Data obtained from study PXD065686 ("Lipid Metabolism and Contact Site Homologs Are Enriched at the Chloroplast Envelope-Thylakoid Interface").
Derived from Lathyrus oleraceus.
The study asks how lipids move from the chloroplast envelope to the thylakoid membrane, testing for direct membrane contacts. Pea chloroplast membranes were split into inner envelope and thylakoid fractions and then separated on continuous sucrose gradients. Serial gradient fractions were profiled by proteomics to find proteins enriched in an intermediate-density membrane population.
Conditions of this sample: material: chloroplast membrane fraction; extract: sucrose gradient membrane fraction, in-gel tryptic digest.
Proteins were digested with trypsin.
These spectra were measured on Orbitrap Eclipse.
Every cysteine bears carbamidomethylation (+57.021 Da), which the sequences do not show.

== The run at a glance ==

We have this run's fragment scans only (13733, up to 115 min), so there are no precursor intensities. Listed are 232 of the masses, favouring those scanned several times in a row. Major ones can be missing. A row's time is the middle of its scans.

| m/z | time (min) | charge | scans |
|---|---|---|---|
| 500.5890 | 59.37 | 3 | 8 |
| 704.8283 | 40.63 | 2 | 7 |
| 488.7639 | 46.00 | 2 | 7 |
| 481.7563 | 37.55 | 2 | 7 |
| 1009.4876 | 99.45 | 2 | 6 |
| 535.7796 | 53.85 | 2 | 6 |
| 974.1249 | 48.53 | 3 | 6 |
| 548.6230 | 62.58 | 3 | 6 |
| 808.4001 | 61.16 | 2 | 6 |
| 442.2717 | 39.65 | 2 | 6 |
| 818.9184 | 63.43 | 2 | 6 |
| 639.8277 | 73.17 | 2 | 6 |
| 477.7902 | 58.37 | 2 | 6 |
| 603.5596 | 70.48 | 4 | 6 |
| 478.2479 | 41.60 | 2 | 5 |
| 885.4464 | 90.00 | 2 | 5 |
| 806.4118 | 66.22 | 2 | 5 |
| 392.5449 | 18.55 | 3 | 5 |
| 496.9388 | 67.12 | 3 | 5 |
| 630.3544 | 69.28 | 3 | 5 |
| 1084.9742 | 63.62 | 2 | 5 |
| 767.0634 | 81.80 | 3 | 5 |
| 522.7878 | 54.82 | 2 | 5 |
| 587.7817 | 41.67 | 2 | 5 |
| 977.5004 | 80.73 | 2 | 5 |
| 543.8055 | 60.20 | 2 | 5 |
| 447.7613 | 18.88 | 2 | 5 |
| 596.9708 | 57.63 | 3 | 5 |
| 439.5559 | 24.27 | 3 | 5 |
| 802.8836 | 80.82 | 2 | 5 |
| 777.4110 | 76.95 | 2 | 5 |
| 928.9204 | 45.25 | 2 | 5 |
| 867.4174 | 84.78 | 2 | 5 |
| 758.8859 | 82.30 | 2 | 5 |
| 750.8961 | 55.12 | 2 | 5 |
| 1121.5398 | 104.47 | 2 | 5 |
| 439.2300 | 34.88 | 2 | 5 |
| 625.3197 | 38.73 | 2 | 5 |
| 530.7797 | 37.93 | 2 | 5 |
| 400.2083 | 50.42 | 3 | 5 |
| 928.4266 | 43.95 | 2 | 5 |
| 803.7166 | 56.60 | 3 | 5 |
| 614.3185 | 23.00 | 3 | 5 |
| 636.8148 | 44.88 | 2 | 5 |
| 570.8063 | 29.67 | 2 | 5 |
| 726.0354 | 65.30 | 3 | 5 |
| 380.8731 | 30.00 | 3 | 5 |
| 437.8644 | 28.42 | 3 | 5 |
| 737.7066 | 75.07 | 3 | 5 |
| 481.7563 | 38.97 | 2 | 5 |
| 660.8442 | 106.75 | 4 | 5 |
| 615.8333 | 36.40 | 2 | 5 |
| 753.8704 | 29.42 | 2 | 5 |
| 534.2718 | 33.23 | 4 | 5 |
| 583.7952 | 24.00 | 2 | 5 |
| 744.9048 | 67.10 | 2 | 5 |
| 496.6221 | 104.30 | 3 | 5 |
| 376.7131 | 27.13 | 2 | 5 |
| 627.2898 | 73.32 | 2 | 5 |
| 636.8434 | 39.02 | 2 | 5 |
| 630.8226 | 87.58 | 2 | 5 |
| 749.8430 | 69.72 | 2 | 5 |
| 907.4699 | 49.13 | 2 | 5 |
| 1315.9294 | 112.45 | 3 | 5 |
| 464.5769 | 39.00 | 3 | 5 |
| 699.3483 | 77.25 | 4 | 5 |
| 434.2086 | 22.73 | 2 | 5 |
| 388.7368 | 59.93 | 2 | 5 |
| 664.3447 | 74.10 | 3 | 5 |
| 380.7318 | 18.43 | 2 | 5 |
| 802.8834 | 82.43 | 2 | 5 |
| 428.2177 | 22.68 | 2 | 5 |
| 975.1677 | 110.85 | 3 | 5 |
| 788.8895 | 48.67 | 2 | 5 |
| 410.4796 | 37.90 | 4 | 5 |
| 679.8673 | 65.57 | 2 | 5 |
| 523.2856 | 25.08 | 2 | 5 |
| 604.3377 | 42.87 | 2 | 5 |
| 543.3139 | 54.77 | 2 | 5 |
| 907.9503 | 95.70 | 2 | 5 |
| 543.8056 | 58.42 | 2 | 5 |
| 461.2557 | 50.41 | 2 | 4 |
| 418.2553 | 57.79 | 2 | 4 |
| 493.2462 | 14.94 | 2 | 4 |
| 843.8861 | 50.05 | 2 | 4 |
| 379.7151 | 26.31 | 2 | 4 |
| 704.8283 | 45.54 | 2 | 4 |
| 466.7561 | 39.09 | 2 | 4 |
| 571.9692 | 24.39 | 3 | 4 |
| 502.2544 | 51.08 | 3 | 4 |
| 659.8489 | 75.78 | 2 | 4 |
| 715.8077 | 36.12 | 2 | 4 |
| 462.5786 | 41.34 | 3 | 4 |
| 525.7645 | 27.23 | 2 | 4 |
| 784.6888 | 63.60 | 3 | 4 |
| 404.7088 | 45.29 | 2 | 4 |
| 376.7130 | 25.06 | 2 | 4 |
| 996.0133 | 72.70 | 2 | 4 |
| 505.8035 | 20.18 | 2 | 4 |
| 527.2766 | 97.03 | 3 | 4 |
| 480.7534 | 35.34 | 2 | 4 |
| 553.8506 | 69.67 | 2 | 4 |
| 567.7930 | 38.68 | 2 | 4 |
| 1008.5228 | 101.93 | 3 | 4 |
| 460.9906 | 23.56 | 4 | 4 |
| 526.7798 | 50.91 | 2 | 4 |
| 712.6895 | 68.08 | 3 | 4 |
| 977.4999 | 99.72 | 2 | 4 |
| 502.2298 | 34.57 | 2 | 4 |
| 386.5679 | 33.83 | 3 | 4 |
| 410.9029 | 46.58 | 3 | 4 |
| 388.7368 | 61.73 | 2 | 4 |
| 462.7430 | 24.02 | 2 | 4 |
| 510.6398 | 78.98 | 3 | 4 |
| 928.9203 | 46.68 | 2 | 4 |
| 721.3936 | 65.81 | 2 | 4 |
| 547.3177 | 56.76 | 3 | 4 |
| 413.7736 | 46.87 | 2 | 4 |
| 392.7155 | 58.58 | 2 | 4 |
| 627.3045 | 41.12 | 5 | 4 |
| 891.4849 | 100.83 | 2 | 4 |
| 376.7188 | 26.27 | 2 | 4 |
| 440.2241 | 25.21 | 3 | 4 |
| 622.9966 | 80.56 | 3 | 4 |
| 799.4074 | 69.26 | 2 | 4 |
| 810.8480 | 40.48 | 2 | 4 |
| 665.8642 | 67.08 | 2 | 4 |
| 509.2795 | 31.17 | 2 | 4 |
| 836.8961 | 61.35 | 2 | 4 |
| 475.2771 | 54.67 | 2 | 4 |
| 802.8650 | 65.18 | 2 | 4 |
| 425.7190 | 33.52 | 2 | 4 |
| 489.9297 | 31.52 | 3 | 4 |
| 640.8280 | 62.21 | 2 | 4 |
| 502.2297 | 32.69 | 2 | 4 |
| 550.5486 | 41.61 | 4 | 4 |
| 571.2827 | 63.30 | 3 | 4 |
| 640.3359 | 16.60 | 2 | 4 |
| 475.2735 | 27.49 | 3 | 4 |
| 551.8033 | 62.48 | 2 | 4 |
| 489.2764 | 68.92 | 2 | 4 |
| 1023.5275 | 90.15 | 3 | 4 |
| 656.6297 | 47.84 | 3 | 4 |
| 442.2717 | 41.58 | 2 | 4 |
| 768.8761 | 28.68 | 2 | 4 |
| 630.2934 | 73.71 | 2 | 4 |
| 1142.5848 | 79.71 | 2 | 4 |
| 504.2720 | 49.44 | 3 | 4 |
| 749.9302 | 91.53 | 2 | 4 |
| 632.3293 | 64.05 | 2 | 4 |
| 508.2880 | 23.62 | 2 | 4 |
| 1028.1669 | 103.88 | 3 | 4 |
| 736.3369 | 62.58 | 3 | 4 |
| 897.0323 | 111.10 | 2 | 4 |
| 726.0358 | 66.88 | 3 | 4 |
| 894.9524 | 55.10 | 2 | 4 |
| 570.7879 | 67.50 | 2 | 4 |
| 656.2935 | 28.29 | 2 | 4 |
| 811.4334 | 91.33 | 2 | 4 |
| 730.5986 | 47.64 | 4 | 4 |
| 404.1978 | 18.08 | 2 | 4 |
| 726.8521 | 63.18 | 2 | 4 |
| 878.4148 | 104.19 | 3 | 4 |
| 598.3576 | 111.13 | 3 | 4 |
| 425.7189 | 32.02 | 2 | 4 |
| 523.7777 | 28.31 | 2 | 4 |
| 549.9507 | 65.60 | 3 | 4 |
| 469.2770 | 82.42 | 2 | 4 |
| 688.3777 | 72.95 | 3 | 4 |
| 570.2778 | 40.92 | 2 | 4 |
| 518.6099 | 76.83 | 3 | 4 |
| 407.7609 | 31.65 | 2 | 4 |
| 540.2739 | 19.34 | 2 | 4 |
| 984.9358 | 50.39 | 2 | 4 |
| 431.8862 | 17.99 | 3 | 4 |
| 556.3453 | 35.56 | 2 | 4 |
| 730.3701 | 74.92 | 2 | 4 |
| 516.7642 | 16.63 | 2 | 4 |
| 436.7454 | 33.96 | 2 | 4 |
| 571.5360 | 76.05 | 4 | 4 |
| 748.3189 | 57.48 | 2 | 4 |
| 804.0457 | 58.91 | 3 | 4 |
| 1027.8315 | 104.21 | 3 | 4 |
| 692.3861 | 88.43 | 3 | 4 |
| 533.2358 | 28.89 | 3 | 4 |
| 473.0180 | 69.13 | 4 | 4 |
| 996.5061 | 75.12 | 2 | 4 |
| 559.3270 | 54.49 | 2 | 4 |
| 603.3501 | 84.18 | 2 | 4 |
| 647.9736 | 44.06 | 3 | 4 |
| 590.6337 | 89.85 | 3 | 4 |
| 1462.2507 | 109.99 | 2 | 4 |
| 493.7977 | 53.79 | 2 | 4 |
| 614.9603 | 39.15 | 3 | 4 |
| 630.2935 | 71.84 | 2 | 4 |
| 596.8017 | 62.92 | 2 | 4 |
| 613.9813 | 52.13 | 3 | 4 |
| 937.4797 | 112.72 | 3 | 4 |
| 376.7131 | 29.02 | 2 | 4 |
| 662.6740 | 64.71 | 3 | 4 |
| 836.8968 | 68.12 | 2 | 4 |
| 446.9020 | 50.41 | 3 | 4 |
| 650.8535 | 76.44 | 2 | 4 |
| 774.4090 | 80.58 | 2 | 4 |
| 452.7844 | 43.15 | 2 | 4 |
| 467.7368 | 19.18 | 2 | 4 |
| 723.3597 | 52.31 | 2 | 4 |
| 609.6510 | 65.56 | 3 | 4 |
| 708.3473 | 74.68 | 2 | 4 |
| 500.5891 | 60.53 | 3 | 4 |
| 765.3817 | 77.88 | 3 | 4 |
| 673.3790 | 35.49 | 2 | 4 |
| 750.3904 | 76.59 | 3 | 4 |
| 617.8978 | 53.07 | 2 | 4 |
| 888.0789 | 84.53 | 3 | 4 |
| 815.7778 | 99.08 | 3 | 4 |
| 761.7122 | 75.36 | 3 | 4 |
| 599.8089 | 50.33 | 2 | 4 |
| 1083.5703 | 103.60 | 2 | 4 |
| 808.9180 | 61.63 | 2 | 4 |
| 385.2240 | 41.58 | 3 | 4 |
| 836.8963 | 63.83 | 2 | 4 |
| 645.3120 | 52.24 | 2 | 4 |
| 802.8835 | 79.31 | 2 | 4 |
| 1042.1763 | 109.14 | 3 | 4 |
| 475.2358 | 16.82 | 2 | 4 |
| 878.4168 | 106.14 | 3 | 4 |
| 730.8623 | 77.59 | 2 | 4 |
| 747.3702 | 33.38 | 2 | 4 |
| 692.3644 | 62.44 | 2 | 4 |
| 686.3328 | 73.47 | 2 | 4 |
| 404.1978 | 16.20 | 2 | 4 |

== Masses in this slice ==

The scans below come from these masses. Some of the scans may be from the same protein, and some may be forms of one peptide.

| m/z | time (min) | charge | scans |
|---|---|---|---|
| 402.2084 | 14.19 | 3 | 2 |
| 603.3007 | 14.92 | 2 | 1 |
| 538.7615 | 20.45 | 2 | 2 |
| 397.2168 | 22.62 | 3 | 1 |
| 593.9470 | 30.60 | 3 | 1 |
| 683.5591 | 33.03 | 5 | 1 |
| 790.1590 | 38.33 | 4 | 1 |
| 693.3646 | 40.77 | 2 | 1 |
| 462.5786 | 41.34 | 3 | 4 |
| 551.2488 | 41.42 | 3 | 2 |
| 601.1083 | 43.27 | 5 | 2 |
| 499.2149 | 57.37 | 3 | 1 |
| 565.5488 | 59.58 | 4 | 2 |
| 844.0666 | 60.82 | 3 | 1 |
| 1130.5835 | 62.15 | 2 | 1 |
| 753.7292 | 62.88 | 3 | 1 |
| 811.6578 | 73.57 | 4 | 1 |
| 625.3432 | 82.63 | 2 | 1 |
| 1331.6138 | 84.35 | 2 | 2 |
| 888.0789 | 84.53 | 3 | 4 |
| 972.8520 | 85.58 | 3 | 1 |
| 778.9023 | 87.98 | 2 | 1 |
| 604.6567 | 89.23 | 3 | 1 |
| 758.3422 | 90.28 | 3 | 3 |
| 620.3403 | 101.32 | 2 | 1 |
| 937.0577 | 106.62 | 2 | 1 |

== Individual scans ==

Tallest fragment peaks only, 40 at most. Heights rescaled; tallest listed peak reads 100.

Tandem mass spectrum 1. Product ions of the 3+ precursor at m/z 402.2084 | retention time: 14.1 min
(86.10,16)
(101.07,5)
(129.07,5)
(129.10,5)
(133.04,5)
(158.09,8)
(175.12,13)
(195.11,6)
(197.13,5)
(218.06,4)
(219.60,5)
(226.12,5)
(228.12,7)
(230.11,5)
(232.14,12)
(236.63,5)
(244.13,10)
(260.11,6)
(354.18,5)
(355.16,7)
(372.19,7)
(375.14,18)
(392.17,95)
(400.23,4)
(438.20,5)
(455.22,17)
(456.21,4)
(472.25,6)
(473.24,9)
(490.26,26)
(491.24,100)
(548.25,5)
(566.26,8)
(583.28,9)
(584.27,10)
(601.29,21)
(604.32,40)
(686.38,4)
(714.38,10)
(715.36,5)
Best candidate: KDQTQIVCGR
Posterior probability: 99%
Protein: Uncharacterized protein (KIW84_034425, A0A9D5B563)
Assigned peaks: immonium L/I 86.10; immonium Q 101.07; immonium C(cam) 133.04; y1-NH3 158.09; y1 175.12; int CG 218.06; b2-H2O 226.12; b4-H2O^2 228.12; int QT 230.11; y2 232.14; b2 244.13; int VC 260.11; b3-H2O 354.18; b3-NH3 355.16; b3 372.19; y3-NH3 375.14; y3 392.17; b4-H2O 455.22; b4-NH3 456.21; b4 473.24; y4 491.24; b5-H2O 583.28; b5-NH3 584.27; b5 601.29; y5 604.32; a6 686.38; b6 714.38; y6-NH3 715.36

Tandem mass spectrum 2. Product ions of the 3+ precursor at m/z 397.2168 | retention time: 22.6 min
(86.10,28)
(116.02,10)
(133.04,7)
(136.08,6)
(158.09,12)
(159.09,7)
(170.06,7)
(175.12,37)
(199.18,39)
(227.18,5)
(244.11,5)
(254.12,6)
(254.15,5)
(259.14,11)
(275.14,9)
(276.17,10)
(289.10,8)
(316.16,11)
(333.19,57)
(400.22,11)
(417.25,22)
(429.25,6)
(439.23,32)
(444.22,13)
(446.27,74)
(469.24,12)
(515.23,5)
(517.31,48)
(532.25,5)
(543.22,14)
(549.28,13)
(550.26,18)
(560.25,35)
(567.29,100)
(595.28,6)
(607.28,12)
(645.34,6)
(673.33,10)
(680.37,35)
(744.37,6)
Best candidate: KNPADFALWK
Posterior probability: 80%
Protein: cysteine--tRNA ligase (KIW84_051075, A0A9D5AD93), if the peptide is right
Assigned peaks: immonium L/I 86.10; immonium W 159.09; y2-NH3 316.16; y2 333.19; y3-NH3 429.25; y3 446.27; y4 517.31; b6 673.33; b7 744.37

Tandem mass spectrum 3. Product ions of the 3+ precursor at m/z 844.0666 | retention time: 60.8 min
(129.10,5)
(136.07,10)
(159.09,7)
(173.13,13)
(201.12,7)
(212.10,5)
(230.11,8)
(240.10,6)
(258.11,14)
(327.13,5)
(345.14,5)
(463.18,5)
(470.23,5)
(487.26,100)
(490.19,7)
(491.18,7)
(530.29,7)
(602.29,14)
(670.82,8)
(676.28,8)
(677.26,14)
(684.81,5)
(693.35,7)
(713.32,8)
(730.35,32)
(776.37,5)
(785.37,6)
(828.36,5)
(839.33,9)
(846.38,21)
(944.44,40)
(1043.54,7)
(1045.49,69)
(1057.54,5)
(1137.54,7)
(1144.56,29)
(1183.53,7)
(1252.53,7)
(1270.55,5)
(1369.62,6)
Best candidate: QESYWYKGTGSVVTVDQDPNTR
Posterior probability: 90%
Protein: Uncharacterized protein (KIW84_061780, A0A9D4W584)
Assigned peaks: immonium Y 136.07; immonium W 159.09; int VT-CO 173.13; int VT 201.12; int PN 212.10; a2 230.11; b2-H2O 240.10; b2 258.11; b3-H2O 327.13; b3 345.14; y4-NH3 470.23; y4 487.26; b4-H2O 490.19; b4-NH3 491.18; y5 602.29; b5-NH3 677.26; b12-H2O^2 684.81; y6-NH3 713.32; y6 730.35; b14-NH3^2 785.37; y7-NH3 828.36; b6-H2O 839.33; y8 944.44; y9 1045.49; y10 1144.56; b12-NH3 1369.62

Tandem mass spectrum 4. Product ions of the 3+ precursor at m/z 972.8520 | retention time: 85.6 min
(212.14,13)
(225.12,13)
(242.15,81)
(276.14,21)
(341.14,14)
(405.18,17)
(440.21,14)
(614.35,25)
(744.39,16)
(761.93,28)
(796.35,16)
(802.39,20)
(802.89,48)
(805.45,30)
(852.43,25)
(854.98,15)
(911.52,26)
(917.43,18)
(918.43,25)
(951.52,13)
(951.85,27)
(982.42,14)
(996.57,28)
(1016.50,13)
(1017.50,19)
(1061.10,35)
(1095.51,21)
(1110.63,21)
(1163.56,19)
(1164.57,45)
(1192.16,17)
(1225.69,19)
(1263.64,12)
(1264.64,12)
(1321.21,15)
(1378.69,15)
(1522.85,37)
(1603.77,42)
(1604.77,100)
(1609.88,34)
Best candidate: M(+15.99)KEEYVEGILVSPTVLENRVPEQLK
Posterior probability: 99%
Protein: Plastid-lipid-associated protein 13 (KIW84_062793, A0A9D4W5Y0)
Assigned peaks: b2-CH4SO 212.14; int QL 242.15; b2 276.14; b3 405.18; y5 614.35; y13^2 761.93; b6 796.35; y14^2 805.45; y15^2 854.98; y16^2 911.52; p-CH4SO^3 951.52; p-CH4SO^3 iso1 951.85; b8 982.42; y18^2 996.57; y19^2 1061.10; b9 1095.51; y20^2 1110.63; y21^2 1192.16; y10 1225.69; y23^2 1321.21; y13 1522.85; y14 1609.88

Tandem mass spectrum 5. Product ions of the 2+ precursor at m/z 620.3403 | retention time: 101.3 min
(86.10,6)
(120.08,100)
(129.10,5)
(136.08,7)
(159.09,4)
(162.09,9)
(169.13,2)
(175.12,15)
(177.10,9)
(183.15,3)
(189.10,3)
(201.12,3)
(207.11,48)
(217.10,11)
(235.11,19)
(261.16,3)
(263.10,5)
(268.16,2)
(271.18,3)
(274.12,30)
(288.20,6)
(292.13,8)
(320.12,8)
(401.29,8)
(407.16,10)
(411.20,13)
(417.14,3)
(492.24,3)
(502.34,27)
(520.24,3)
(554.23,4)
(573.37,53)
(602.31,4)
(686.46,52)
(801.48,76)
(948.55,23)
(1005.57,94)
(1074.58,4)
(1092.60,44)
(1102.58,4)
Best candidate: FSGFDLATLIR
Posterior probability: 99%
Protein: Uncharacterized protein (KIW84_073976, A0A9D4VQ34)
Assigned peaks: immonium L/I 86.10; immonium F 120.08; y1 175.12; a2 207.11; b2-H2O 217.10; b2 235.11; int FD 263.10; y2-NH3 271.18; b3-H2O 274.12; y2 288.20; b3 292.13; int GFD 320.12; y3 401.29; int SGFD 407.16; y4 502.34; b5 554.23; y5 573.37; y6 686.46; y7 801.48; y8 948.55; y9 1005.57; y10 1092.60

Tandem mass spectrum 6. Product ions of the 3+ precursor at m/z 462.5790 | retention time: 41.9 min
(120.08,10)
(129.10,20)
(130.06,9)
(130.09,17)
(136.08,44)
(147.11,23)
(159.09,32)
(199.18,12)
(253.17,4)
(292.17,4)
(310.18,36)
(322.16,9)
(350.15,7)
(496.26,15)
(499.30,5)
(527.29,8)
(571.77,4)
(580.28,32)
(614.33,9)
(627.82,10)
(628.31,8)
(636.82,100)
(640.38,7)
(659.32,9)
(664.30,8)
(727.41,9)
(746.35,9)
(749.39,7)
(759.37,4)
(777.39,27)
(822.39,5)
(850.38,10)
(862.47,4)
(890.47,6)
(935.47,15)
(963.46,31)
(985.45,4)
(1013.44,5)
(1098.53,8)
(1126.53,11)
Best candidate: ILRQESYWYK
Posterior probability: 99%
Protein: Uncharacterized protein (KIW84_061780, A0A9D4W584)
Assigned peaks: y1-H2O 129.10; y1-NH3 130.09; immonium Y 136.08; y1 147.11; immonium W 159.09; a2 199.18; y2-H2O 292.17; y2 310.18; int YW-CO 322.16; int YW 350.15; y3 496.26; int LRQE 527.29; y8-NH3^2 571.77; y8^2 580.28; y9-H2O^2 627.82; y9-NH3^2 628.31; y9^2 636.82; b5 640.38; y4 659.32; b6 727.41; y5 746.35; a7 862.47; b7 890.47; y7-H2O 985.45

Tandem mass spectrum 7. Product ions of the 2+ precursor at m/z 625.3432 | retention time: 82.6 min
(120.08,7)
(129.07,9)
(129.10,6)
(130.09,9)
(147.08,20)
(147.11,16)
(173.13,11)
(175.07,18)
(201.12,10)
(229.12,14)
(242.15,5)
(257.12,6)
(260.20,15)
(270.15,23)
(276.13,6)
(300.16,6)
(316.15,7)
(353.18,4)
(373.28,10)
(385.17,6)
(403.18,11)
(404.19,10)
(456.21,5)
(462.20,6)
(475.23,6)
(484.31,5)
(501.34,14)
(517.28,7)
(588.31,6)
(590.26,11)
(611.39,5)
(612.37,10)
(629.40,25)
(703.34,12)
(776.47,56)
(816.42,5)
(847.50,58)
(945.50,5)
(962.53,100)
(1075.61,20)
Best candidate: SSLDAFQQILK
Posterior probability: 99%
Protein: ADP/ATP translocase (KIW84_055775, A0A9D5AIV8)
Assigned peaks: immonium F 120.08; y1-H2O 129.10; y1-NH3 130.09; a2 147.08; y1 147.11; int SL-CO 173.13; b2 175.07; int SL 201.12; int LD 229.12; int QI 242.15; int QQ 257.12; y2 260.20; b3-H2O 270.15; int FQ 276.13; int LDA 300.16; int SLD 316.15; y3 373.28; b4-H2O 385.17; b4 403.18; int FQQ 404.19; b5-H2O 456.21; int DAFQ 462.20; int AFQQ 475.23; y4-NH3 484.31; y4 501.34; int FQQI 517.28; y5-NH3 612.37; y5 629.40; y6 776.47; y7 847.50; y8-NH3 945.50; y8 962.53; y9 1075.61

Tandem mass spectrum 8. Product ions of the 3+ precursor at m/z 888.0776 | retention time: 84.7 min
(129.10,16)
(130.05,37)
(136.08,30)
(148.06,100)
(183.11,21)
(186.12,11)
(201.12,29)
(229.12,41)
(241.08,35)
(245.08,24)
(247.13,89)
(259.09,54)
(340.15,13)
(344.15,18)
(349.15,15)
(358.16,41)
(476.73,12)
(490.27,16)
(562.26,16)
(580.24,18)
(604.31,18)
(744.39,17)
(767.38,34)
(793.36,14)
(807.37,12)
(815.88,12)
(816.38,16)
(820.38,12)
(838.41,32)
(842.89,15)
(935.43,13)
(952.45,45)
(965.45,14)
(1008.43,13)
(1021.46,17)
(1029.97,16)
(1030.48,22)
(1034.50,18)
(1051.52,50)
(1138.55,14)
Best candidate: FN(+0.98)KVNYANVSTNNYALDEVEEVE
Posterior probability: 85%
Could also be: FNKVN(+0.98)YANVSTNNYALDEVEEVE 10%
The peaks do not settle the modification site.
Protein: Uncharacterized protein (KIW84_061780, A0A9D4W584)
Assigned peaks, assuming the first: y1-H2O 130.05; immonium Y 136.08; y1 148.06; y2-H2O 229.12; int EE-H2O 241.08; int DE 245.08; y2 247.13; int EE 259.09; int DEV 344.15; int NYA 349.15; y3-H2O 358.16; b8^2 476.73; b4 490.27; b5 604.31; b6 767.38; b14-NH3^2 807.37; b14^2 815.88; b7 838.41; b15-NH3^2 842.89; b8-NH3 935.43; b8 952.45; b17^2 965.45; b18-NH3^2 1021.46; b18^2 1029.97; b18^2 iso1 1030.48; b9-NH3 1034.50; b9 1051.52; b10 1138.55

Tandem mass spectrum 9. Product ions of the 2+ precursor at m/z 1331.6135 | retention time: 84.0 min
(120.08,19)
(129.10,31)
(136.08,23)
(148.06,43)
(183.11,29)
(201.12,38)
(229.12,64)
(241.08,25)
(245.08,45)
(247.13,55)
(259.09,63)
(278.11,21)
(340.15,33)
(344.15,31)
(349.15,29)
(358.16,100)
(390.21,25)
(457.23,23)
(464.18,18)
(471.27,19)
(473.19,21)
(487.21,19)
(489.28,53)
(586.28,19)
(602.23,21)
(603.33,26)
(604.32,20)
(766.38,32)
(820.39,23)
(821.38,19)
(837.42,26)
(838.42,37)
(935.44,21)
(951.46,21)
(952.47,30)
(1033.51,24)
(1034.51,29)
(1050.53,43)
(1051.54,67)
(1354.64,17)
Best candidate: FNKVNYANVSTNN(+0.98)YALDEVEEVE
Posterior probability: 35%
Could also be: FNKVNYANVSTN(+0.98)NYALDEVEEVE 35%; FNKVNYAN(+0.98)VSTNNYALDEVEEVE 10%
The peaks do not settle the modification site.
Protein: Uncharacterized protein (KIW84_061780, A0A9D4W584), if the peptide is right
Assigned peaks, assuming the first: immonium F 120.08; immonium Y 136.08; y1 148.06; y2-H2O 229.12; int EE-H2O 241.08; int DE 245.08; y2 247.13; int EE 259.09; int NY 278.11; int DEV 344.15; int NYA 349.15; y3-H2O 358.16; b3 390.21; int LDEV 457.23; b4-H2O 471.27; int DEVE 473.19; y4-H2O 487.21; b4 489.28; y5-H2O 586.28; b5 603.33; b6 766.38; b7-NH3 820.39; b7 837.42; b8 951.46; b9-NH3 1033.51; b9-NH3 iso1 1034.51; b9 1050.53

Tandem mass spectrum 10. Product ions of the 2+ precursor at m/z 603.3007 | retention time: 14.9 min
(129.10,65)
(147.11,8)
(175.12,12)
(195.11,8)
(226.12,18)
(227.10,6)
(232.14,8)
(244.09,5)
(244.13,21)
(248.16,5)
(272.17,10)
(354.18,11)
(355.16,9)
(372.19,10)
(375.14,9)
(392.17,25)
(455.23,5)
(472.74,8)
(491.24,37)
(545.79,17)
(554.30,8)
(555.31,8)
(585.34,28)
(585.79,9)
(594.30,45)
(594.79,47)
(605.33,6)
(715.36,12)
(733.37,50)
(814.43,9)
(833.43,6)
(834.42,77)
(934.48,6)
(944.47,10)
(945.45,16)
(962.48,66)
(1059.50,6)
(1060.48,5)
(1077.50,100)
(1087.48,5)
Relative to scan 1, the neutral mass is about 0.98 Da heavier. Shared peaks include scan 1's b2, b3, y1, y2, y3 and y4. Moved by the same mass: that scan's b6 to 715.36.
Best candidate: KDQTQ(+0.98)IVCGR
Posterior probability: 95%
Protein: Uncharacterized protein (KIW84_034425, A0A9D5B563)
Assigned peaks: y1 175.12; b2-H2O 226.12; b2-NH3 227.10; y2 232.14; int DQ 244.09; b2 244.13; b3-H2O 354.18; b3-NH3 355.16; b3 372.19; y3-NH3 375.14; y3 392.17; b4-H2O 455.23; y8-H2O^2 472.74; y4 491.24; p-H2O^2 594.30; p-NH3^2 594.79; b6 715.36; y6 733.37; b7 814.43; y7 834.42; y8-H2O 944.47; y8-NH3 945.45; y8 962.48; y9-H2O 1059.50; y9-NH3 1060.48; y9 1077.50

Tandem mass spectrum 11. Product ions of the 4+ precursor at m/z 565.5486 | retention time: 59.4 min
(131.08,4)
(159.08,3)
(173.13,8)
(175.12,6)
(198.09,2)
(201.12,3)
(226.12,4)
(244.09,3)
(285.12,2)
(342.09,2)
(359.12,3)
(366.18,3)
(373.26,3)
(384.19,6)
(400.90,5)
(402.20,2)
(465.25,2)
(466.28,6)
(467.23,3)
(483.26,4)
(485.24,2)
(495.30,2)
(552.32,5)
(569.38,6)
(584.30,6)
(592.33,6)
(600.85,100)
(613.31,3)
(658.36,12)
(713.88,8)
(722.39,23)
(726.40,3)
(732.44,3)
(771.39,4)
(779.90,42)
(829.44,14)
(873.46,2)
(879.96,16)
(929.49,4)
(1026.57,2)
Best candidate: GTGSVVTVDQDPNTRYPVVVR
Posterior probability: 99%
Protein: Uncharacterized protein (KIW84_061780, A0A9D4W584)
Assigned peaks: a2 131.08; b2 159.08; int VT-CO 173.13; y1 175.12; b3-H2O 198.09; int VT 201.12; int DQ 244.09; b4-H2O 285.12; int DQD 359.12; y3 373.26; b5-H2O 384.19; y10^3 400.90; b5 402.20; b6-H2O 483.26; y8^2 495.30; y9^2 552.32; y5 569.38; b7-H2O 584.30; y10-NH3^2 592.33; y10^2 600.85; y11^2 658.36; y12-NH3^2 713.88; y12^2 722.39; y6 732.44; y13-NH3^2 771.39; y13^2 779.90; y14^2 829.44; y15^2 879.96; y16^2 929.49

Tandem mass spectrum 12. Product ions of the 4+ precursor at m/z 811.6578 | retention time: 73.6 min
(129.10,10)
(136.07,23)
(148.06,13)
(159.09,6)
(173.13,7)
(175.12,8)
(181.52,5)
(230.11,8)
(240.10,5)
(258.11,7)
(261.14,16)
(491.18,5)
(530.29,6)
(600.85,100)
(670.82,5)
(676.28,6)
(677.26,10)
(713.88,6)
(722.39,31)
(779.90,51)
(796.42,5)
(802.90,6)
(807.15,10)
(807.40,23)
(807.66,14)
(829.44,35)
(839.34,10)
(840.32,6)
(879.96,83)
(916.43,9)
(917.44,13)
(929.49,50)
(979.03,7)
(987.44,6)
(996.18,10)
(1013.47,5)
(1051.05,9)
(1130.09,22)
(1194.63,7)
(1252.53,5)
Against scan 11, this peptide measures about 984.44 Da heavier. Shared peaks include that scan's y1, y10^2, y12^2, y13^2, y14^2, y15^2 and y16^2.
Best candidate: QESYWYKGTGSVVTVDQDPNTRYPVVVR
Posterior probability: 90%
Protein: Uncharacterized protein (KIW84_061780, A0A9D4W584)
Assigned peaks: immonium Y 136.07; immonium W 159.09; y1 175.12; a2 230.11; b2-H2O 240.10; b2 258.11; b4-NH3 491.18; y10^2 600.85; b5-NH3 677.26; y12-NH3^2 713.88; y12^2 722.39; y13^2 779.90; y22^3 796.42; p-H2O^4 807.15; p-NH3^4 807.40; p-NH3^4 iso1 807.66; y14^2 829.44; b6-H2O 839.34; b6-NH3 840.32; y15^2 879.96; y16^2 929.49; y17^2 979.03; y26^3 996.18; y19^2 1051.05; y21^2 1130.09

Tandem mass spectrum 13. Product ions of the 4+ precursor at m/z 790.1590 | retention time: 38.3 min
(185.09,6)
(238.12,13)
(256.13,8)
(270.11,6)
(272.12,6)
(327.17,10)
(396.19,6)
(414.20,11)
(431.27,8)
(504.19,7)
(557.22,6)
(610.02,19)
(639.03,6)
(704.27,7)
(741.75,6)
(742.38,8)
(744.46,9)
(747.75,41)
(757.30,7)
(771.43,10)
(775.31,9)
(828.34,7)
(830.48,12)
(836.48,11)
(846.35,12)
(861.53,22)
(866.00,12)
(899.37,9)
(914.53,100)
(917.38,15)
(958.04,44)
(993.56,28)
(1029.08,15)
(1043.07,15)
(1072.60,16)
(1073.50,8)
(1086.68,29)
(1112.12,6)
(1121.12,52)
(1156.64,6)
Best candidate: ASEDTAEAAAPSAASPAGDTATKPKPPPIGPKR
Posterior probability: 90%
Protein: Uncharacterized protein (KIW84_061780, A0A9D4W584)
Assigned peaks: int PS 185.09; int APS-H2O 238.12; int APS 256.13; b3-H2O 270.11; int AEA 272.12; int AAPS 327.17; int PSAAS 414.20; y8^2 431.27; b5 504.19; b6-H2O 557.22; y18^3 610.02; y19^3 639.03; b7 704.27; y14^2 744.46; y23^3 747.75; b8-H2O 757.30; y24^3 771.43; b8 775.31; b9-H2O 828.34; y16^2 830.48; b9 846.35; y8 861.53; y17^2 866.00; b10-H2O 899.37; y18^2 914.53; b10 917.38; y19^2 958.04; y20^2 993.56; y21^2 1029.08; y22^2 1072.60; y10 1086.68; y23-H2O^2 1112.12; y23^2 1121.12; y24^2 1156.64

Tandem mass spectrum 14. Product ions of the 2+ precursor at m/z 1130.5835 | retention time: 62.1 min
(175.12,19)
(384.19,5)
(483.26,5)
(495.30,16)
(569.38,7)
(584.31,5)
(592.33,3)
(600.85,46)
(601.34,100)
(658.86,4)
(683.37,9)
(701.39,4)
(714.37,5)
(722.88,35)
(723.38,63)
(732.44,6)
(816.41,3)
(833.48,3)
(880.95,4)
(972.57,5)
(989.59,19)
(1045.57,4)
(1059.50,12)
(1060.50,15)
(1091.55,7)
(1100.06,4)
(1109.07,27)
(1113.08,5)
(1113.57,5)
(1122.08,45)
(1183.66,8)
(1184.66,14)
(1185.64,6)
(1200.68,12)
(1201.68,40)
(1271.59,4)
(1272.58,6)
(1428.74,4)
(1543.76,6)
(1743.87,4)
Compared with scan 11, this peptide measures about 0.99 Da heavier. Recurring here: that scan's y1, y5 and y6. Shifted by that mass, divided by the ion's charge: that scan's y10^2 to 601.34, y11^2 to 658.86, y12^2 to 722.88.
Best candidate: GTGSVVTVDQDPN(+0.98)TRYPVVVR
Posterior probability: 90%
Protein: Uncharacterized protein (KIW84_061780, A0A9D4W584)
Assigned peaks: y1 175.12; b5-H2O 384.19; b6-H2O 483.26; y5 569.38; b7-H2O 584.31; y10-H2O^2 592.33; y10^2 601.34; y11^2 658.86; b8-H2O 683.37; b8 701.39; y12-NH3^2 714.37; y12^2 722.88; y6 732.44; b9 816.41; y8-NH3 972.57; y8 989.59; b11 1059.50; b11 iso1 1060.50; p-NH3^2 1122.08; y10-H2O 1183.66; y10-NH3 1184.66; y10 1201.68; b13 1271.59; b13 iso1 1272.58

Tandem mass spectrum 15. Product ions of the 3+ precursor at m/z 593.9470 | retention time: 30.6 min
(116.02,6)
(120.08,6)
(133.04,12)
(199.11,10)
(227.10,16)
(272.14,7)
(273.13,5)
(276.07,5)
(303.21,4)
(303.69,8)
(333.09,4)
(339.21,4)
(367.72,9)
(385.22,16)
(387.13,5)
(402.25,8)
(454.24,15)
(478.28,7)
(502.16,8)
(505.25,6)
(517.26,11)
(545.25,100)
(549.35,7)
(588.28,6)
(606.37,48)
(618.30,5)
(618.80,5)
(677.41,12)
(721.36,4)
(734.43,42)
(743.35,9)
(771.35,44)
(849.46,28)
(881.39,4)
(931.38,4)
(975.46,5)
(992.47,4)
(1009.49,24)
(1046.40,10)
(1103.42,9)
Best candidate: RDICPECDGAGFVRK
Posterior probability: 99%
Protein: Uncharacterized protein (KIW84_034425, A0A9D5B563)
Assigned peaks: immonium F 120.08; immonium C(cam) 133.04; int PE-CO 199.11; int PE 227.10; b2 272.14; b4^2 273.13; int CD 276.07; y2 303.21; y5^2 303.69; int CDG 333.09; y6^2 339.21; y7^2 367.72; b3 385.22; int CPE 387.13; int PECD 502.16; y9^2 505.25; a4 517.26; b4 545.25; y4 549.35; y5 606.37; y11^2 618.30; y11^2 iso1 618.80; y6 677.41; y7 734.43; a6 743.35; b6 771.35; y8 849.46; b7 931.38; y9-NH3 992.47; y9 1009.49; b8 1046.40; b9 1103.42

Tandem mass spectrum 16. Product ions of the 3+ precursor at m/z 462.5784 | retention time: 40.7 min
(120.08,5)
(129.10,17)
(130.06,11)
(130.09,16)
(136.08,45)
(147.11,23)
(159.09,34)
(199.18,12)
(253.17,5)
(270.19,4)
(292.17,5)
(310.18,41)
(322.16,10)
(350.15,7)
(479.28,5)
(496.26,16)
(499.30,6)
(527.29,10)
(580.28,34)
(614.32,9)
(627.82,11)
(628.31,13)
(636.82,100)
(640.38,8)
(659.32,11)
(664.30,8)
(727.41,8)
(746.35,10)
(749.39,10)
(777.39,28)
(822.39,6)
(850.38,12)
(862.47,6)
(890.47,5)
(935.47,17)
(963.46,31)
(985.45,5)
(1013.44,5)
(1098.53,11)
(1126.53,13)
Same precursor as scan 6. The peaks in common include that scan's b7, y1, y2, y3, y4, y5, y8^2 and y9^2.
Best candidate: ILRQESYWYK
Posterior probability: 99%
Protein: Uncharacterized protein (KIW84_061780, A0A9D4W584)
Assigned peaks: y1-H2O 129.10; y1-NH3 130.09; immonium Y 136.08; y1 147.11; immonium W 159.09; a2 199.18; int LR 270.19; y2-H2O 292.17; y2 310.18; int YW-CO 322.16; int YW 350.15; y3 496.26; int LRQE 527.29; y8^2 580.28; y9-H2O^2 627.82; y9-NH3^2 628.31; y9^2 636.82; b5 640.38; y4 659.32; b6 727.41; y5 746.35; a7 862.47; b7 890.47

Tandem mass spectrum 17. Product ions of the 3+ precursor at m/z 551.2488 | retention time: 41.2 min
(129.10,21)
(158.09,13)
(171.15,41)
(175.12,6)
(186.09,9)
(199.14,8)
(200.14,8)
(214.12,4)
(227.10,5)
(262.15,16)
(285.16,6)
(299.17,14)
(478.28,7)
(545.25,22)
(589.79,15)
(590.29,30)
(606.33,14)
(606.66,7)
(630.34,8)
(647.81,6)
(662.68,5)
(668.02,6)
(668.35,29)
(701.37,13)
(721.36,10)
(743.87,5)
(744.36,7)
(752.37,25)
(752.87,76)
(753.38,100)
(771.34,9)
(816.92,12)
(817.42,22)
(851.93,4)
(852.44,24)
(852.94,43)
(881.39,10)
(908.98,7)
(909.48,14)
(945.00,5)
Relative to scan 15, the neutral mass is about 128.09 Da lighter. Recurring here: that scan's b4 and b6. Moved by the same mass: that scan's y2 to 175.12 (y1 here), y5 to 478.28 (y4 here), y7 to 606.33 (y6 here), y8 to 721.36 (y7 here), y9 to 881.39 (y8 here).
Best candidate: RDICPECDGAGFVR
Posterior probability: 90%
Protein: Uncharacterized protein (KIW84_034425, A0A9D5B563)
Assigned peaks: y1-NH3 158.09; y1 175.12; y4 478.28; b4 545.25; y6 606.33; y7 721.36; b6 771.34; y8 881.39

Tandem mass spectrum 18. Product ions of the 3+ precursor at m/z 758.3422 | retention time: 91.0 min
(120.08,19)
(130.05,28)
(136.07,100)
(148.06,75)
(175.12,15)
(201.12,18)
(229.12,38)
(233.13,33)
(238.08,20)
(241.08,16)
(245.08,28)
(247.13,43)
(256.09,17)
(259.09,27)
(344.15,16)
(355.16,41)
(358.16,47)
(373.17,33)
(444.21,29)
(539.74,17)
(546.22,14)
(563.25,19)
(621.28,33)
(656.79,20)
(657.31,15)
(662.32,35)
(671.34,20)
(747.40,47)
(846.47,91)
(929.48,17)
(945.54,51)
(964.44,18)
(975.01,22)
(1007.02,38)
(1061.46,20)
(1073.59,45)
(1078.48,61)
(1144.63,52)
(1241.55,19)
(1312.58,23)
Compared with scan 8, the neutral mass is about 389.21 Da lighter. The peaks in common include that scan's y1 and y2. Moved by the same mass: scan 8's b8 to 563.25 (b5 here), b9 to 662.32 (b6 here).
Best candidate: VN(+0.98)YANVSTNNYALDEVEEVE
Posterior probability: 65%
Could also be: VNYAN(+0.98)VSTNNYALDEVEEVE 20%
The peaks do not settle the modification site.
Protein: Uncharacterized protein (KIW84_061780, A0A9D4W584)
Assigned peaks, assuming the first: y1-H2O 130.05; immonium Y 136.07; y1 148.06; y2-H2O 229.12; int EE-H2O 241.08; int DE 245.08; y2 247.13; int EE 259.09; int DEV 344.15; y3-H2O 358.16; b5-NH3 546.22; b5 563.25; b6 662.32; b9 964.44; b10-NH3 1061.46; b10 1078.48; b11 1241.55; b12 1312.58

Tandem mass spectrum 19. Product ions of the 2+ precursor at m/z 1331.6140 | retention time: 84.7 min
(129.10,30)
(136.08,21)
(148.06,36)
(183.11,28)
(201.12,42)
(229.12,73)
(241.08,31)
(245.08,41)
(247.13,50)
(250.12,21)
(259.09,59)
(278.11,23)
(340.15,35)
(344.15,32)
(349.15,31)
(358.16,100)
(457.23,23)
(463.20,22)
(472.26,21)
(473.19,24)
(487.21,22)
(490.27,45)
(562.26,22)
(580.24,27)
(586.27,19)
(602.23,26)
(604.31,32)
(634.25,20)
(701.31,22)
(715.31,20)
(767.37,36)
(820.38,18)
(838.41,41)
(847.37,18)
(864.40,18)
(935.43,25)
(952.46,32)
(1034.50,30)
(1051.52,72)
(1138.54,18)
The same neutral mass as scan 8, in a different charge state and at about the same time. The peaks in common include scan 8's b5, b6, b7, b8, b9, b10, y1 and y2.
Best candidate: FN(+0.98)KVNYANVSTNNYALDEVEEVE
Posterior probability: 80%
Could also be: FNKVN(+0.98)YANVSTNNYALDEVEEVE 5%
The peaks do not settle the modification site.
Protein: Uncharacterized protein (KIW84_061780, A0A9D4W584)
Assigned peaks, assuming the first: immonium Y 136.08; y1 148.06; y2-H2O 229.12; int EE-H2O 241.08; int DE 245.08; y2 247.13; int NY-CO 250.12; int EE 259.09; int NY 278.11; int DEV 344.15; int NYA 349.15; y3-H2O 358.16; int LDEV 457.23; int NYAN 463.20; b4-H2O 472.26; int DEVE 473.19; y4-H2O 487.21; b4 490.27; y5-H2O 586.27; b5 604.31; y6-H2O 715.31; b6 767.37; b7 838.41; b8-NH3 935.43; b8 952.46; b9-NH3 1034.50; b9 1051.52; b10 1138.54

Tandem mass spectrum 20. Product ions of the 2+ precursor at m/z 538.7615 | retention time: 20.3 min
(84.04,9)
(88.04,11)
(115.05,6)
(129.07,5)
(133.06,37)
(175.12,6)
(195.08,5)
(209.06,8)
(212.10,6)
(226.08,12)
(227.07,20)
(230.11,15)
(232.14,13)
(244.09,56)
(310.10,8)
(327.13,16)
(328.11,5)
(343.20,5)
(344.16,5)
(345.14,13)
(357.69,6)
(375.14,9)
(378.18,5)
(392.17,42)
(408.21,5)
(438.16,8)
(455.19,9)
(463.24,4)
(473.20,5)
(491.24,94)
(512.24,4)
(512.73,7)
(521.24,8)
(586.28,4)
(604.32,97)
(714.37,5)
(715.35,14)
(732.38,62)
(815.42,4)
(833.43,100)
Relative to scan 1, the neutral mass is about 128.09 Da lighter. Shared peaks include that scan's y1, y2, y3, y4 and y5. Shifted by that mass: scan 1's b3 to 244.09 (b2 here), b4 to 345.14 (b3 here), b5 to 473.20 (b4 here), b6 to 586.28 (b5 here).
Best candidate: DQTQIVCGR
Posterior probability: 99%
Protein: Uncharacterized protein (KIW84_034425, A0A9D5B563)
Assigned peaks: immonium Q-NH3 84.04; a1 88.04; y1 175.12; int QT-H2O 212.10; b2-H2O 226.08; b2-NH3 227.07; int QT 230.11; y2 232.14; b2 244.09; b3-H2O 327.13; b3-NH3 328.11; int TQI 343.20; b3 345.14; y3-NH3 375.14; y3 392.17; y7-H2O^2 408.21; b4-H2O 455.19; b4 473.20; y4 491.24; b5 586.28; y5 604.32; y6-NH3 715.35; y6 732.38; y7-H2O 815.42; y7 833.43

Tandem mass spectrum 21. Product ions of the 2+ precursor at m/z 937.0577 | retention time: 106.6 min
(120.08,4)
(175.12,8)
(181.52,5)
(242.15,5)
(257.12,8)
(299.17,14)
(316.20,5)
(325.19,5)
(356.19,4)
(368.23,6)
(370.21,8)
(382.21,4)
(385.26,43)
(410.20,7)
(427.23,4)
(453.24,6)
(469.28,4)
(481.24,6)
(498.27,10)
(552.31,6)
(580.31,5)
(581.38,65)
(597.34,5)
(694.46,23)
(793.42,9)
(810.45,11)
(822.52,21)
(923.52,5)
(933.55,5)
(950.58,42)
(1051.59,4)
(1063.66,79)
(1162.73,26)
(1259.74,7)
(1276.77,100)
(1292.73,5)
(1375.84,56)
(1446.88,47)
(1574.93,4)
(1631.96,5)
Best candidate: GALGQAVNVLQQLPVPLR
Posterior probability: 99%
Protein: Plastid-lipid-associated protein 13 (KIW84_062793, A0A9D4W5Y0)
Assigned peaks: y1 175.12; b3 242.15; int QQ 257.12; b4 299.17; int GQAV 356.19; y3-NH3 368.23; int LQQ 370.21; y3 385.26; b5-NH3 410.20; b5 427.23; int VLQQ 469.28; b6-NH3 481.24; b6 498.27; b7-NH3 580.31; y5 581.38; b7 597.34; y6 694.46; b9-NH3 793.42; b9 810.45; y7 822.52; b10 923.52; y8-NH3 933.55; y8 950.58; b11 1051.59; y9 1063.66; y10 1162.73; y11-NH3 1259.74; y11 1276.77; b13 1292.73; y12 1375.84; y13 1446.88; y14 1574.93; y15 1631.96

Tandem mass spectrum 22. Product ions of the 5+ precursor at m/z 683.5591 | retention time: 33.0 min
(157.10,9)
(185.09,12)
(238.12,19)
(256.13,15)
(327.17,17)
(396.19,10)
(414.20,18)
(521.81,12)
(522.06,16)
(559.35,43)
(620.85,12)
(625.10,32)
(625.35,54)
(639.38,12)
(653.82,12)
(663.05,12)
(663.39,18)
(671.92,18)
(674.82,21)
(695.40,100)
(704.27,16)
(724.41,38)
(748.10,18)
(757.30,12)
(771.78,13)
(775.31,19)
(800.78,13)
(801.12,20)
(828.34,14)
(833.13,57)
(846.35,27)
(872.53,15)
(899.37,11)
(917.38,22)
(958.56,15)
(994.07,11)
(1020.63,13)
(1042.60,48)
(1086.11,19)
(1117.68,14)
Compared with scan 13, the neutral mass is about 256.15 Da heavier. The peaks in common include that scan's b7, b8, b9 and b10. Shifted by that mass, divided by the ion's charge: that scan's y8 to 1117.68 (y11 here), y8^2 to 559.35 (y11^2 here), y14^2 to 872.53 (y17^2 here), y16^2 to 958.56 (y19^2 here), y17^2 to 994.07 (y20^2 here).
Best candidate: ASEDTAEAAAPSAASPAGDTATKPKPPPIGPKRGAK
Posterior probability: 90%
Protein: Uncharacterized protein (KIW84_061780, A0A9D4W584)
Assigned peaks: int PS-CO 157.10; int PS 185.09; int APS-H2O 238.12; int APS 256.13; int AAPS 327.17; int PSAAS 414.20; y11^2 559.35; y19^3 639.38; y20^3 663.05; y20^3 iso1 663.39; y13^2 671.92; y21^3 695.40; b7 704.27; y22^3 724.41; y23^3 748.10; b8-H2O 757.30; y24^3 771.78; b8 775.31; y25^3 800.78; y25^3 iso1 801.12; b9-H2O 828.34; y26^3 833.13; b9 846.35; y17^2 872.53; b10-H2O 899.37; b10 917.38; y19^2 958.56; y20^2 994.07; y10 1020.63; y21^2 1042.60; y22^2 1086.11; y11 1117.68

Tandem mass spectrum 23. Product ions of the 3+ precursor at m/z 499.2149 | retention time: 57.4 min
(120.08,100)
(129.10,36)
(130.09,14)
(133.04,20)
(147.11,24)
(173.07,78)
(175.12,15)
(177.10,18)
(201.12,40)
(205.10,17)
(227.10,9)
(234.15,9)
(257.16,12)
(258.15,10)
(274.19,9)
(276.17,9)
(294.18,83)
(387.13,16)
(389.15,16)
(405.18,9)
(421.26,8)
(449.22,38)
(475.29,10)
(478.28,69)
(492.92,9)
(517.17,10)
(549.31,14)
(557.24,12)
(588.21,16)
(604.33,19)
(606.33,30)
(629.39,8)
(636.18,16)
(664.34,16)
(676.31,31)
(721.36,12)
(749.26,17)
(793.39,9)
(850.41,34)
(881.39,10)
Relative to scan 17, this peptide measures about 156.10 Da lighter. Shared peaks include that scan's y1, y4, y6, y7 and y8. Moved by the same mass: that scan's b4 to 389.15 (b3 here).
Best candidate: DICPECDGAGFVR
Posterior probability: 99%
Protein: Uncharacterized protein (KIW84_034425, A0A9D5B563)
Assigned peaks: immonium F 120.08; immonium C(cam) 133.04; y1 175.12; a2 201.12; y2-NH3 257.16; y2 274.19; int CPE 387.13; b3 389.15; y3 421.26; y4 478.28; y5 549.31; y6 606.33; y7 721.36; y8 881.39

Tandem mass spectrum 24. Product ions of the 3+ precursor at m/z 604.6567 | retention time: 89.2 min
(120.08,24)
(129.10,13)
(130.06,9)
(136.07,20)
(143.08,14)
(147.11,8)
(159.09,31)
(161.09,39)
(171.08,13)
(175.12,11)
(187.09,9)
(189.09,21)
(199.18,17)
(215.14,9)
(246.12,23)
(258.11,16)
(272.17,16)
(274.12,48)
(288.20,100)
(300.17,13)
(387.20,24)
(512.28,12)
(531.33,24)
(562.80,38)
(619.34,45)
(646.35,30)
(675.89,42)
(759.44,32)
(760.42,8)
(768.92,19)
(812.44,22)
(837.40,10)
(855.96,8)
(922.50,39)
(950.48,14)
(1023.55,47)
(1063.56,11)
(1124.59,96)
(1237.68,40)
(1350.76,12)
Best candidate: TSSWLITTYLDKDLR
Posterior probability: 99%
Protein: Plastoglobulin-1, chloroplastic (PG1, Q9ZP40)
Assigned peaks: immonium Y 136.07; immonium W 159.09; a2 161.09; b2-H2O 171.08; y1 175.12; b2 189.09; int IT 215.14; int SW-CO 246.12; b3-H2O 258.11; int WL-CO 272.17; int SW 274.12; y2 288.20; int WL 300.17; int SWL 387.20; y8^2 512.28; y4 531.33; y9^2 562.80; y10^2 619.34; y5 646.35; y11^2 675.89; y6 759.44; y12^2 768.92; y13^2 812.44; y14^2 855.96; y7 922.50; y8 1023.55; y9 1124.59; y10 1237.68; y11 1350.76

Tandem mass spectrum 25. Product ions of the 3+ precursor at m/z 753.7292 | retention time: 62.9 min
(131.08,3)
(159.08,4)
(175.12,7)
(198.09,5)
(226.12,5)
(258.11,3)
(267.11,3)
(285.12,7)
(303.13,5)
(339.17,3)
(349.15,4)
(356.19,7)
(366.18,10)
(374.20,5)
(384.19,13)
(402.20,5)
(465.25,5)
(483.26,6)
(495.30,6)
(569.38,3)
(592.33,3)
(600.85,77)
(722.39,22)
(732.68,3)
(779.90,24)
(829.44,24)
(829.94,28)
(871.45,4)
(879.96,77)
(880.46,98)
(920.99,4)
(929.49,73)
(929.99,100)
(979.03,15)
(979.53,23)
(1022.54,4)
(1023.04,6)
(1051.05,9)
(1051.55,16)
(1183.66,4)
The same neutral mass as scan 11, in a different charge state, but 4 min later. Shared peaks include that scan's y5, y8^2, y10^2, y12^2, y13^2, y14^2, y15^2 and y16^2.
Best candidate: GTGSVVTVDQDPNTRYPVVVR
Posterior probability: 99%
Protein: Uncharacterized protein (KIW84_061780, A0A9D4W584)
Assigned peaks: a2 131.08; b2 159.08; y1 175.12; b3-H2O 198.09; b4-H2O 285.12; b4 303.13; a5 374.20; b5-H2O 384.19; b5 402.20; b6-H2O 483.26; y8^2 495.30; y5 569.38; y10-NH3^2 592.33; y10^2 600.85; y12^2 722.39; y13^2 779.90; y14^2 829.44; y14^2 iso1 829.94; y15-NH3^2 871.45; y15^2 879.96; y15^2 iso1 880.46; y16-NH3^2 920.99; y16^2 929.49; y16^2 iso1 929.99; y17^2 979.03; y17^2 iso1 979.53; y18^2 1022.54; y18^2 iso1 1023.04; y19^2 1051.05; y19^2 iso1 1051.55; y10-NH3 1183.66

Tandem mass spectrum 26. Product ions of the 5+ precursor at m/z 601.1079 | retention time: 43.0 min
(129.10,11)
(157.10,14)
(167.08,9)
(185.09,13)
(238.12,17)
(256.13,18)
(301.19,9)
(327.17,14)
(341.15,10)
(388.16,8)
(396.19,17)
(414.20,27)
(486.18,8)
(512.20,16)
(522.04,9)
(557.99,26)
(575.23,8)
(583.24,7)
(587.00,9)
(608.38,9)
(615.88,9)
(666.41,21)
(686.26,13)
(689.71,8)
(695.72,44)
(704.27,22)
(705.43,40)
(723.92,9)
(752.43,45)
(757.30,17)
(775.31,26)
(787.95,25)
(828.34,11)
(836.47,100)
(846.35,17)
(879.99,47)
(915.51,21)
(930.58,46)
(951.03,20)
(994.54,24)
Against scan 13, this peptide measures about 156.10 Da lighter. Recurring here: that scan's b7, b8 and b9. Moved by the same mass, divided by the ion's charge: that scan's y8 to 705.43 (y7 here), y10 to 930.58 (y9 here), y14^2 to 666.41 (y13^2 here), y16^2 to 752.43 (y15^2 here), y17^2 to 787.95 (y16^2 here).
Best candidate: ASEDTAEAAAPSAASPAGDTATKPKPPPIGPK
Posterior probability: 99%
Protein: Uncharacterized protein (KIW84_061780, A0A9D4W584)
Assigned peaks: y1-H2O 129.10; int PS-CO 157.10; int PS-H2O 167.08; int PS 185.09; int APS-H2O 238.12; int APS 256.13; y3 301.19; int AAPS 327.17; int PAGD 341.15; int PSAAS 414.20; b5-H2O 486.18; y17^3 557.99; b6 575.23; y18^3 587.00; y6 608.38; y12^2 615.88; y13^2 666.41; b7-H2O 686.26; y22^3 695.72; b7 704.27; y7 705.43; y14^2 723.92; y15^2 752.43; b8-H2O 757.30; b8 775.31; y16^2 787.95; b9-H2O 828.34; y17^2 836.47; b9 846.35; y18^2 879.99; y19^2 915.51; y9 930.58; y20^2 951.03; y21^2 994.54

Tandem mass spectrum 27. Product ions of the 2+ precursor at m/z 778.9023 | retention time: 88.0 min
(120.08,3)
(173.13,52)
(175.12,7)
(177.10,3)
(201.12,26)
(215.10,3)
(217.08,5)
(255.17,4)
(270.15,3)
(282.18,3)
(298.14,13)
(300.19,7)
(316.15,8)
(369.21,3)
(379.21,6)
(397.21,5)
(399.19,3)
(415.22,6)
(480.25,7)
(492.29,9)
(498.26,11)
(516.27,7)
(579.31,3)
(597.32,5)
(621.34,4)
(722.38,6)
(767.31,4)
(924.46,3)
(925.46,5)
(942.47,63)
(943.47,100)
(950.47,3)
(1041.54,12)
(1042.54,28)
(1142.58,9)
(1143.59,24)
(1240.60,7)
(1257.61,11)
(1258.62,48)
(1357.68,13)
Best candidate: SLVDTVYGTELGFR
Posterior probability: 99%
Protein: Plastoglobulin-1, chloroplastic (PG1, Q9ZP40)
Assigned peaks: immonium F 120.08; a2 173.13; y1 175.12; b2 201.12; int VD 215.10; int DT 217.08; b3-H2O 282.18; int VDT-H2O 298.14; b3 300.19; int VDT 316.15; y3 379.21; b4-H2O 397.21; b4 415.22; y4 492.29; b5-H2O 498.26; b5 516.27; b6-H2O 597.32; y5 621.34; y6 722.38; y8-H2O 924.46; y8 942.47; y9 1041.54; y10 1142.58; y11 1257.61

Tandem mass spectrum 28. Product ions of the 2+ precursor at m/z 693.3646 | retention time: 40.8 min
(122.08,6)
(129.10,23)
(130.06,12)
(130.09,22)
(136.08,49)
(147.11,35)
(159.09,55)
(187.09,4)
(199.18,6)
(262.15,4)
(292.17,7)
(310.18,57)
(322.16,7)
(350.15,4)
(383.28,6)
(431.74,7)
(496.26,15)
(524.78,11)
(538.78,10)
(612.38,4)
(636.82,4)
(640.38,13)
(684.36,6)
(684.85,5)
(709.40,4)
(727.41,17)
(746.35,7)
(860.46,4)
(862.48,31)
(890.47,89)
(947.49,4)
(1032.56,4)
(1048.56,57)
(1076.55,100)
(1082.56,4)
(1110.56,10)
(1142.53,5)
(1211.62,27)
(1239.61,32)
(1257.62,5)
The same neutral mass as scan 6, in a different charge state. Recurring here: scan 6's b5, b6, b7, y1, y2, y3, y5 and y9^2.
Best candidate: ILRQESYWYK
Posterior probability: 99%
Protein: Uncharacterized protein (KIW84_061780, A0A9D4W584)
Assigned peaks: y1-H2O 129.10; y1-NH3 130.09; immonium Y 136.08; y1 147.11; immonium W 159.09; a2 199.18; y2-H2O 292.17; y2 310.18; int YW-CO 322.16; int YW 350.15; b3 383.28; y3 496.26; b8^2 538.78; a5 612.38; y9^2 636.82; b5 640.38; p-H2O^2 684.36; p-NH3^2 684.85; b6-H2O 709.40; b6 727.41; y5 746.35; a7 862.48; b7 890.47; a8 1048.56; b8 1076.55; y8-NH3 1142.53; a9 1211.62; b9 1239.61

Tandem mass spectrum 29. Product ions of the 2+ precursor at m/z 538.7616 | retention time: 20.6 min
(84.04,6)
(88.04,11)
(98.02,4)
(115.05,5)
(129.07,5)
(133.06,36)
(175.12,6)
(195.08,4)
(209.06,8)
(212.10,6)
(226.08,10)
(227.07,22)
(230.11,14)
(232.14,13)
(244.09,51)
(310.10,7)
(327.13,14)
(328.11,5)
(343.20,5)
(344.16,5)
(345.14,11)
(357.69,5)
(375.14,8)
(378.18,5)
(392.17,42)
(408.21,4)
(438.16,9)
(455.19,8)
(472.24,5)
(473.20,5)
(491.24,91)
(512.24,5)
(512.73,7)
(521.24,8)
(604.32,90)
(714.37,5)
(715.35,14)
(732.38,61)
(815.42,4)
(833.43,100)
Same precursor as scan 20 and at about the same time. The peaks in common include scan 20's b4, y1, y2, y3, y4, y5, y6 and y7.
Best candidate: DQTQIVCGR
Posterior probability: 99%
Protein: Uncharacterized protein (KIW84_034425, A0A9D5B563)
Assigned peaks: immonium Q-NH3 84.04; a1 88.04; y1 175.12; int QT-H2O 212.10; b2-H2O 226.08; b2-NH3 227.07; int QT 230.11; y2 232.14; b2 244.09; b3-H2O 327.13; b3-NH3 328.11; int TQI 343.20; b3 345.14; y3-NH3 375.14; y3 392.17; y7-H2O^2 408.21; b4-H2O 455.19; y8-H2O^2 472.24; b4 473.20; y4 491.24; y5 604.32; y6-NH3 715.35; y6 732.38; y7-H2O 815.42; y7 833.43

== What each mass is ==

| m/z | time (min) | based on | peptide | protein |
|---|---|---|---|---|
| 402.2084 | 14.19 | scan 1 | KDQTQIVCGR | Uncharacterized protein (A0A9D5B563) |
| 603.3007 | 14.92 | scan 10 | KDQTQ(+0.98)IVCGR | Uncharacterized protein (A0A9D5B563) |
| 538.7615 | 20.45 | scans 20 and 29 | DQTQIVCGR | Uncharacterized protein (A0A9D5B563) |
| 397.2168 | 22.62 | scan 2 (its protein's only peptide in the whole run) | KNPADFALWK (uncertain) | cysteine--tRNA ligase (A0A9D5AD93), if the peptide is right (rests on one peptide) |
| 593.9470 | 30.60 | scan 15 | RDICPECDGAGFVRK | Uncharacterized protein (A0A9D5B563) |
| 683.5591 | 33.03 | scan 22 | ASEDTAEAAAPSAASPAGDTATKPKPPPIGPKRGAK | Uncharacterized protein (A0A9D4W584) |
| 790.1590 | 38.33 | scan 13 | ASEDTAEAAAPSAASPAGDTATKPKPPPIGPKR | Uncharacterized protein (A0A9D4W584) |
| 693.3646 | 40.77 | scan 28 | ILRQESYWYK | Uncharacterized protein (A0A9D4W584) |
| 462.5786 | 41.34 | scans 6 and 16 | ILRQESYWYK | Uncharacterized protein (A0A9D4W584) |
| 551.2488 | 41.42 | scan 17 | RDICPECDGAGFVR | Uncharacterized protein (A0A9D5B563) |
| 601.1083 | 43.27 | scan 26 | ASEDTAEAAAPSAASPAGDTATKPKPPPIGPK | Uncharacterized protein (A0A9D4W584) |
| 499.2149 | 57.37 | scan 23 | DICPECDGAGFVR | Uncharacterized protein (A0A9D5B563) |
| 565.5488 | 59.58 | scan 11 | GTGSVVTVDQDPNTRYPVVVR | Uncharacterized protein (A0A9D4W584) |
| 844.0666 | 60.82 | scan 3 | QESYWYKGTGSVVTVDQDPNTR | Uncharacterized protein (A0A9D4W584) |
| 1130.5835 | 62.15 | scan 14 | GTGSVVTVDQDPN(+0.98)TRYPVVVR | Uncharacterized protein (A0A9D4W584) |
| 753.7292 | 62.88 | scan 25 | GTGSVVTVDQDPNTRYPVVVR | Uncharacterized protein (A0A9D4W584) |
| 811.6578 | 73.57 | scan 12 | QESYWYKGTGSVVTVDQDPNTRYPVVVR | Uncharacterized protein (A0A9D4W584) |
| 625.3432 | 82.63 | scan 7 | SSLDAFQQILK | ADP/ATP translocase (A0A9D5AIV8) |
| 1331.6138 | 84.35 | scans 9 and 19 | FN(+0.98)KVNYANVSTNNYALDEVEEVE (site uncertain) | Uncharacterized protein (A0A9D4W584) |
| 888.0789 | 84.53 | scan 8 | FN(+0.98)KVNYANVSTNNYALDEVEEVE (site uncertain) | Uncharacterized protein (A0A9D4W584) |
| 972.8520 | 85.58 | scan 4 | M(+15.99)KEEYVEGILVSPTVLENRVPEQLK | Plastid-lipid-associated protein 13 (A0A9D4W5Y0) |
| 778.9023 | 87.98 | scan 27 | SLVDTVYGTELGFR | PG1 |
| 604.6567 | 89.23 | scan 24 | TSSWLITTYLDKDLR | PG1 |
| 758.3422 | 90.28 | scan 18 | VN(+0.98)YANVSTNNYALDEVEEVE (site uncertain) | Uncharacterized protein (A0A9D4W584) |
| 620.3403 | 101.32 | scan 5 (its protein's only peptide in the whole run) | FSGFDLATLIR | Uncharacterized protein (A0A9D4VQ34) (rests on one peptide) |
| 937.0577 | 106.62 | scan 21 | GALGQAVNVLQQLPVPLR | Plastid-lipid-associated protein 13 (A0A9D4W5Y0) |

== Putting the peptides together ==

- Scans 1, 10, 15, 17, 20, 23 and 29: 5 peptides of Uncharacterized protein (KIW84_034425, A0A9D5B563). These scans cover residues 110-124 and 136-145 of its 158 residues.
- Scans 3, 6, 8, 11, 12, 13, 14, 16, 18, 19, 22, 25, 26 and 28: 9 peptides of Uncharacterized protein (KIW84_061780, A0A9D4W584). These scans cover residues 53-88 and 91-144 of its 144 residues. Scan 9 may belong here too.
- Scans 4 and 21: 2 peptides of Plastid-lipid-associated protein 13 (KIW84_062793, A0A9D4W5Y0). These scans cover residues 197-239 of its 299 residues.
- Scans 24 and 27: 2 peptides of Plastoglobulin-1, chloroplastic (PG1, Q9ZP40). These scans cover residues 138-151 and 323-337 of its 358 residues.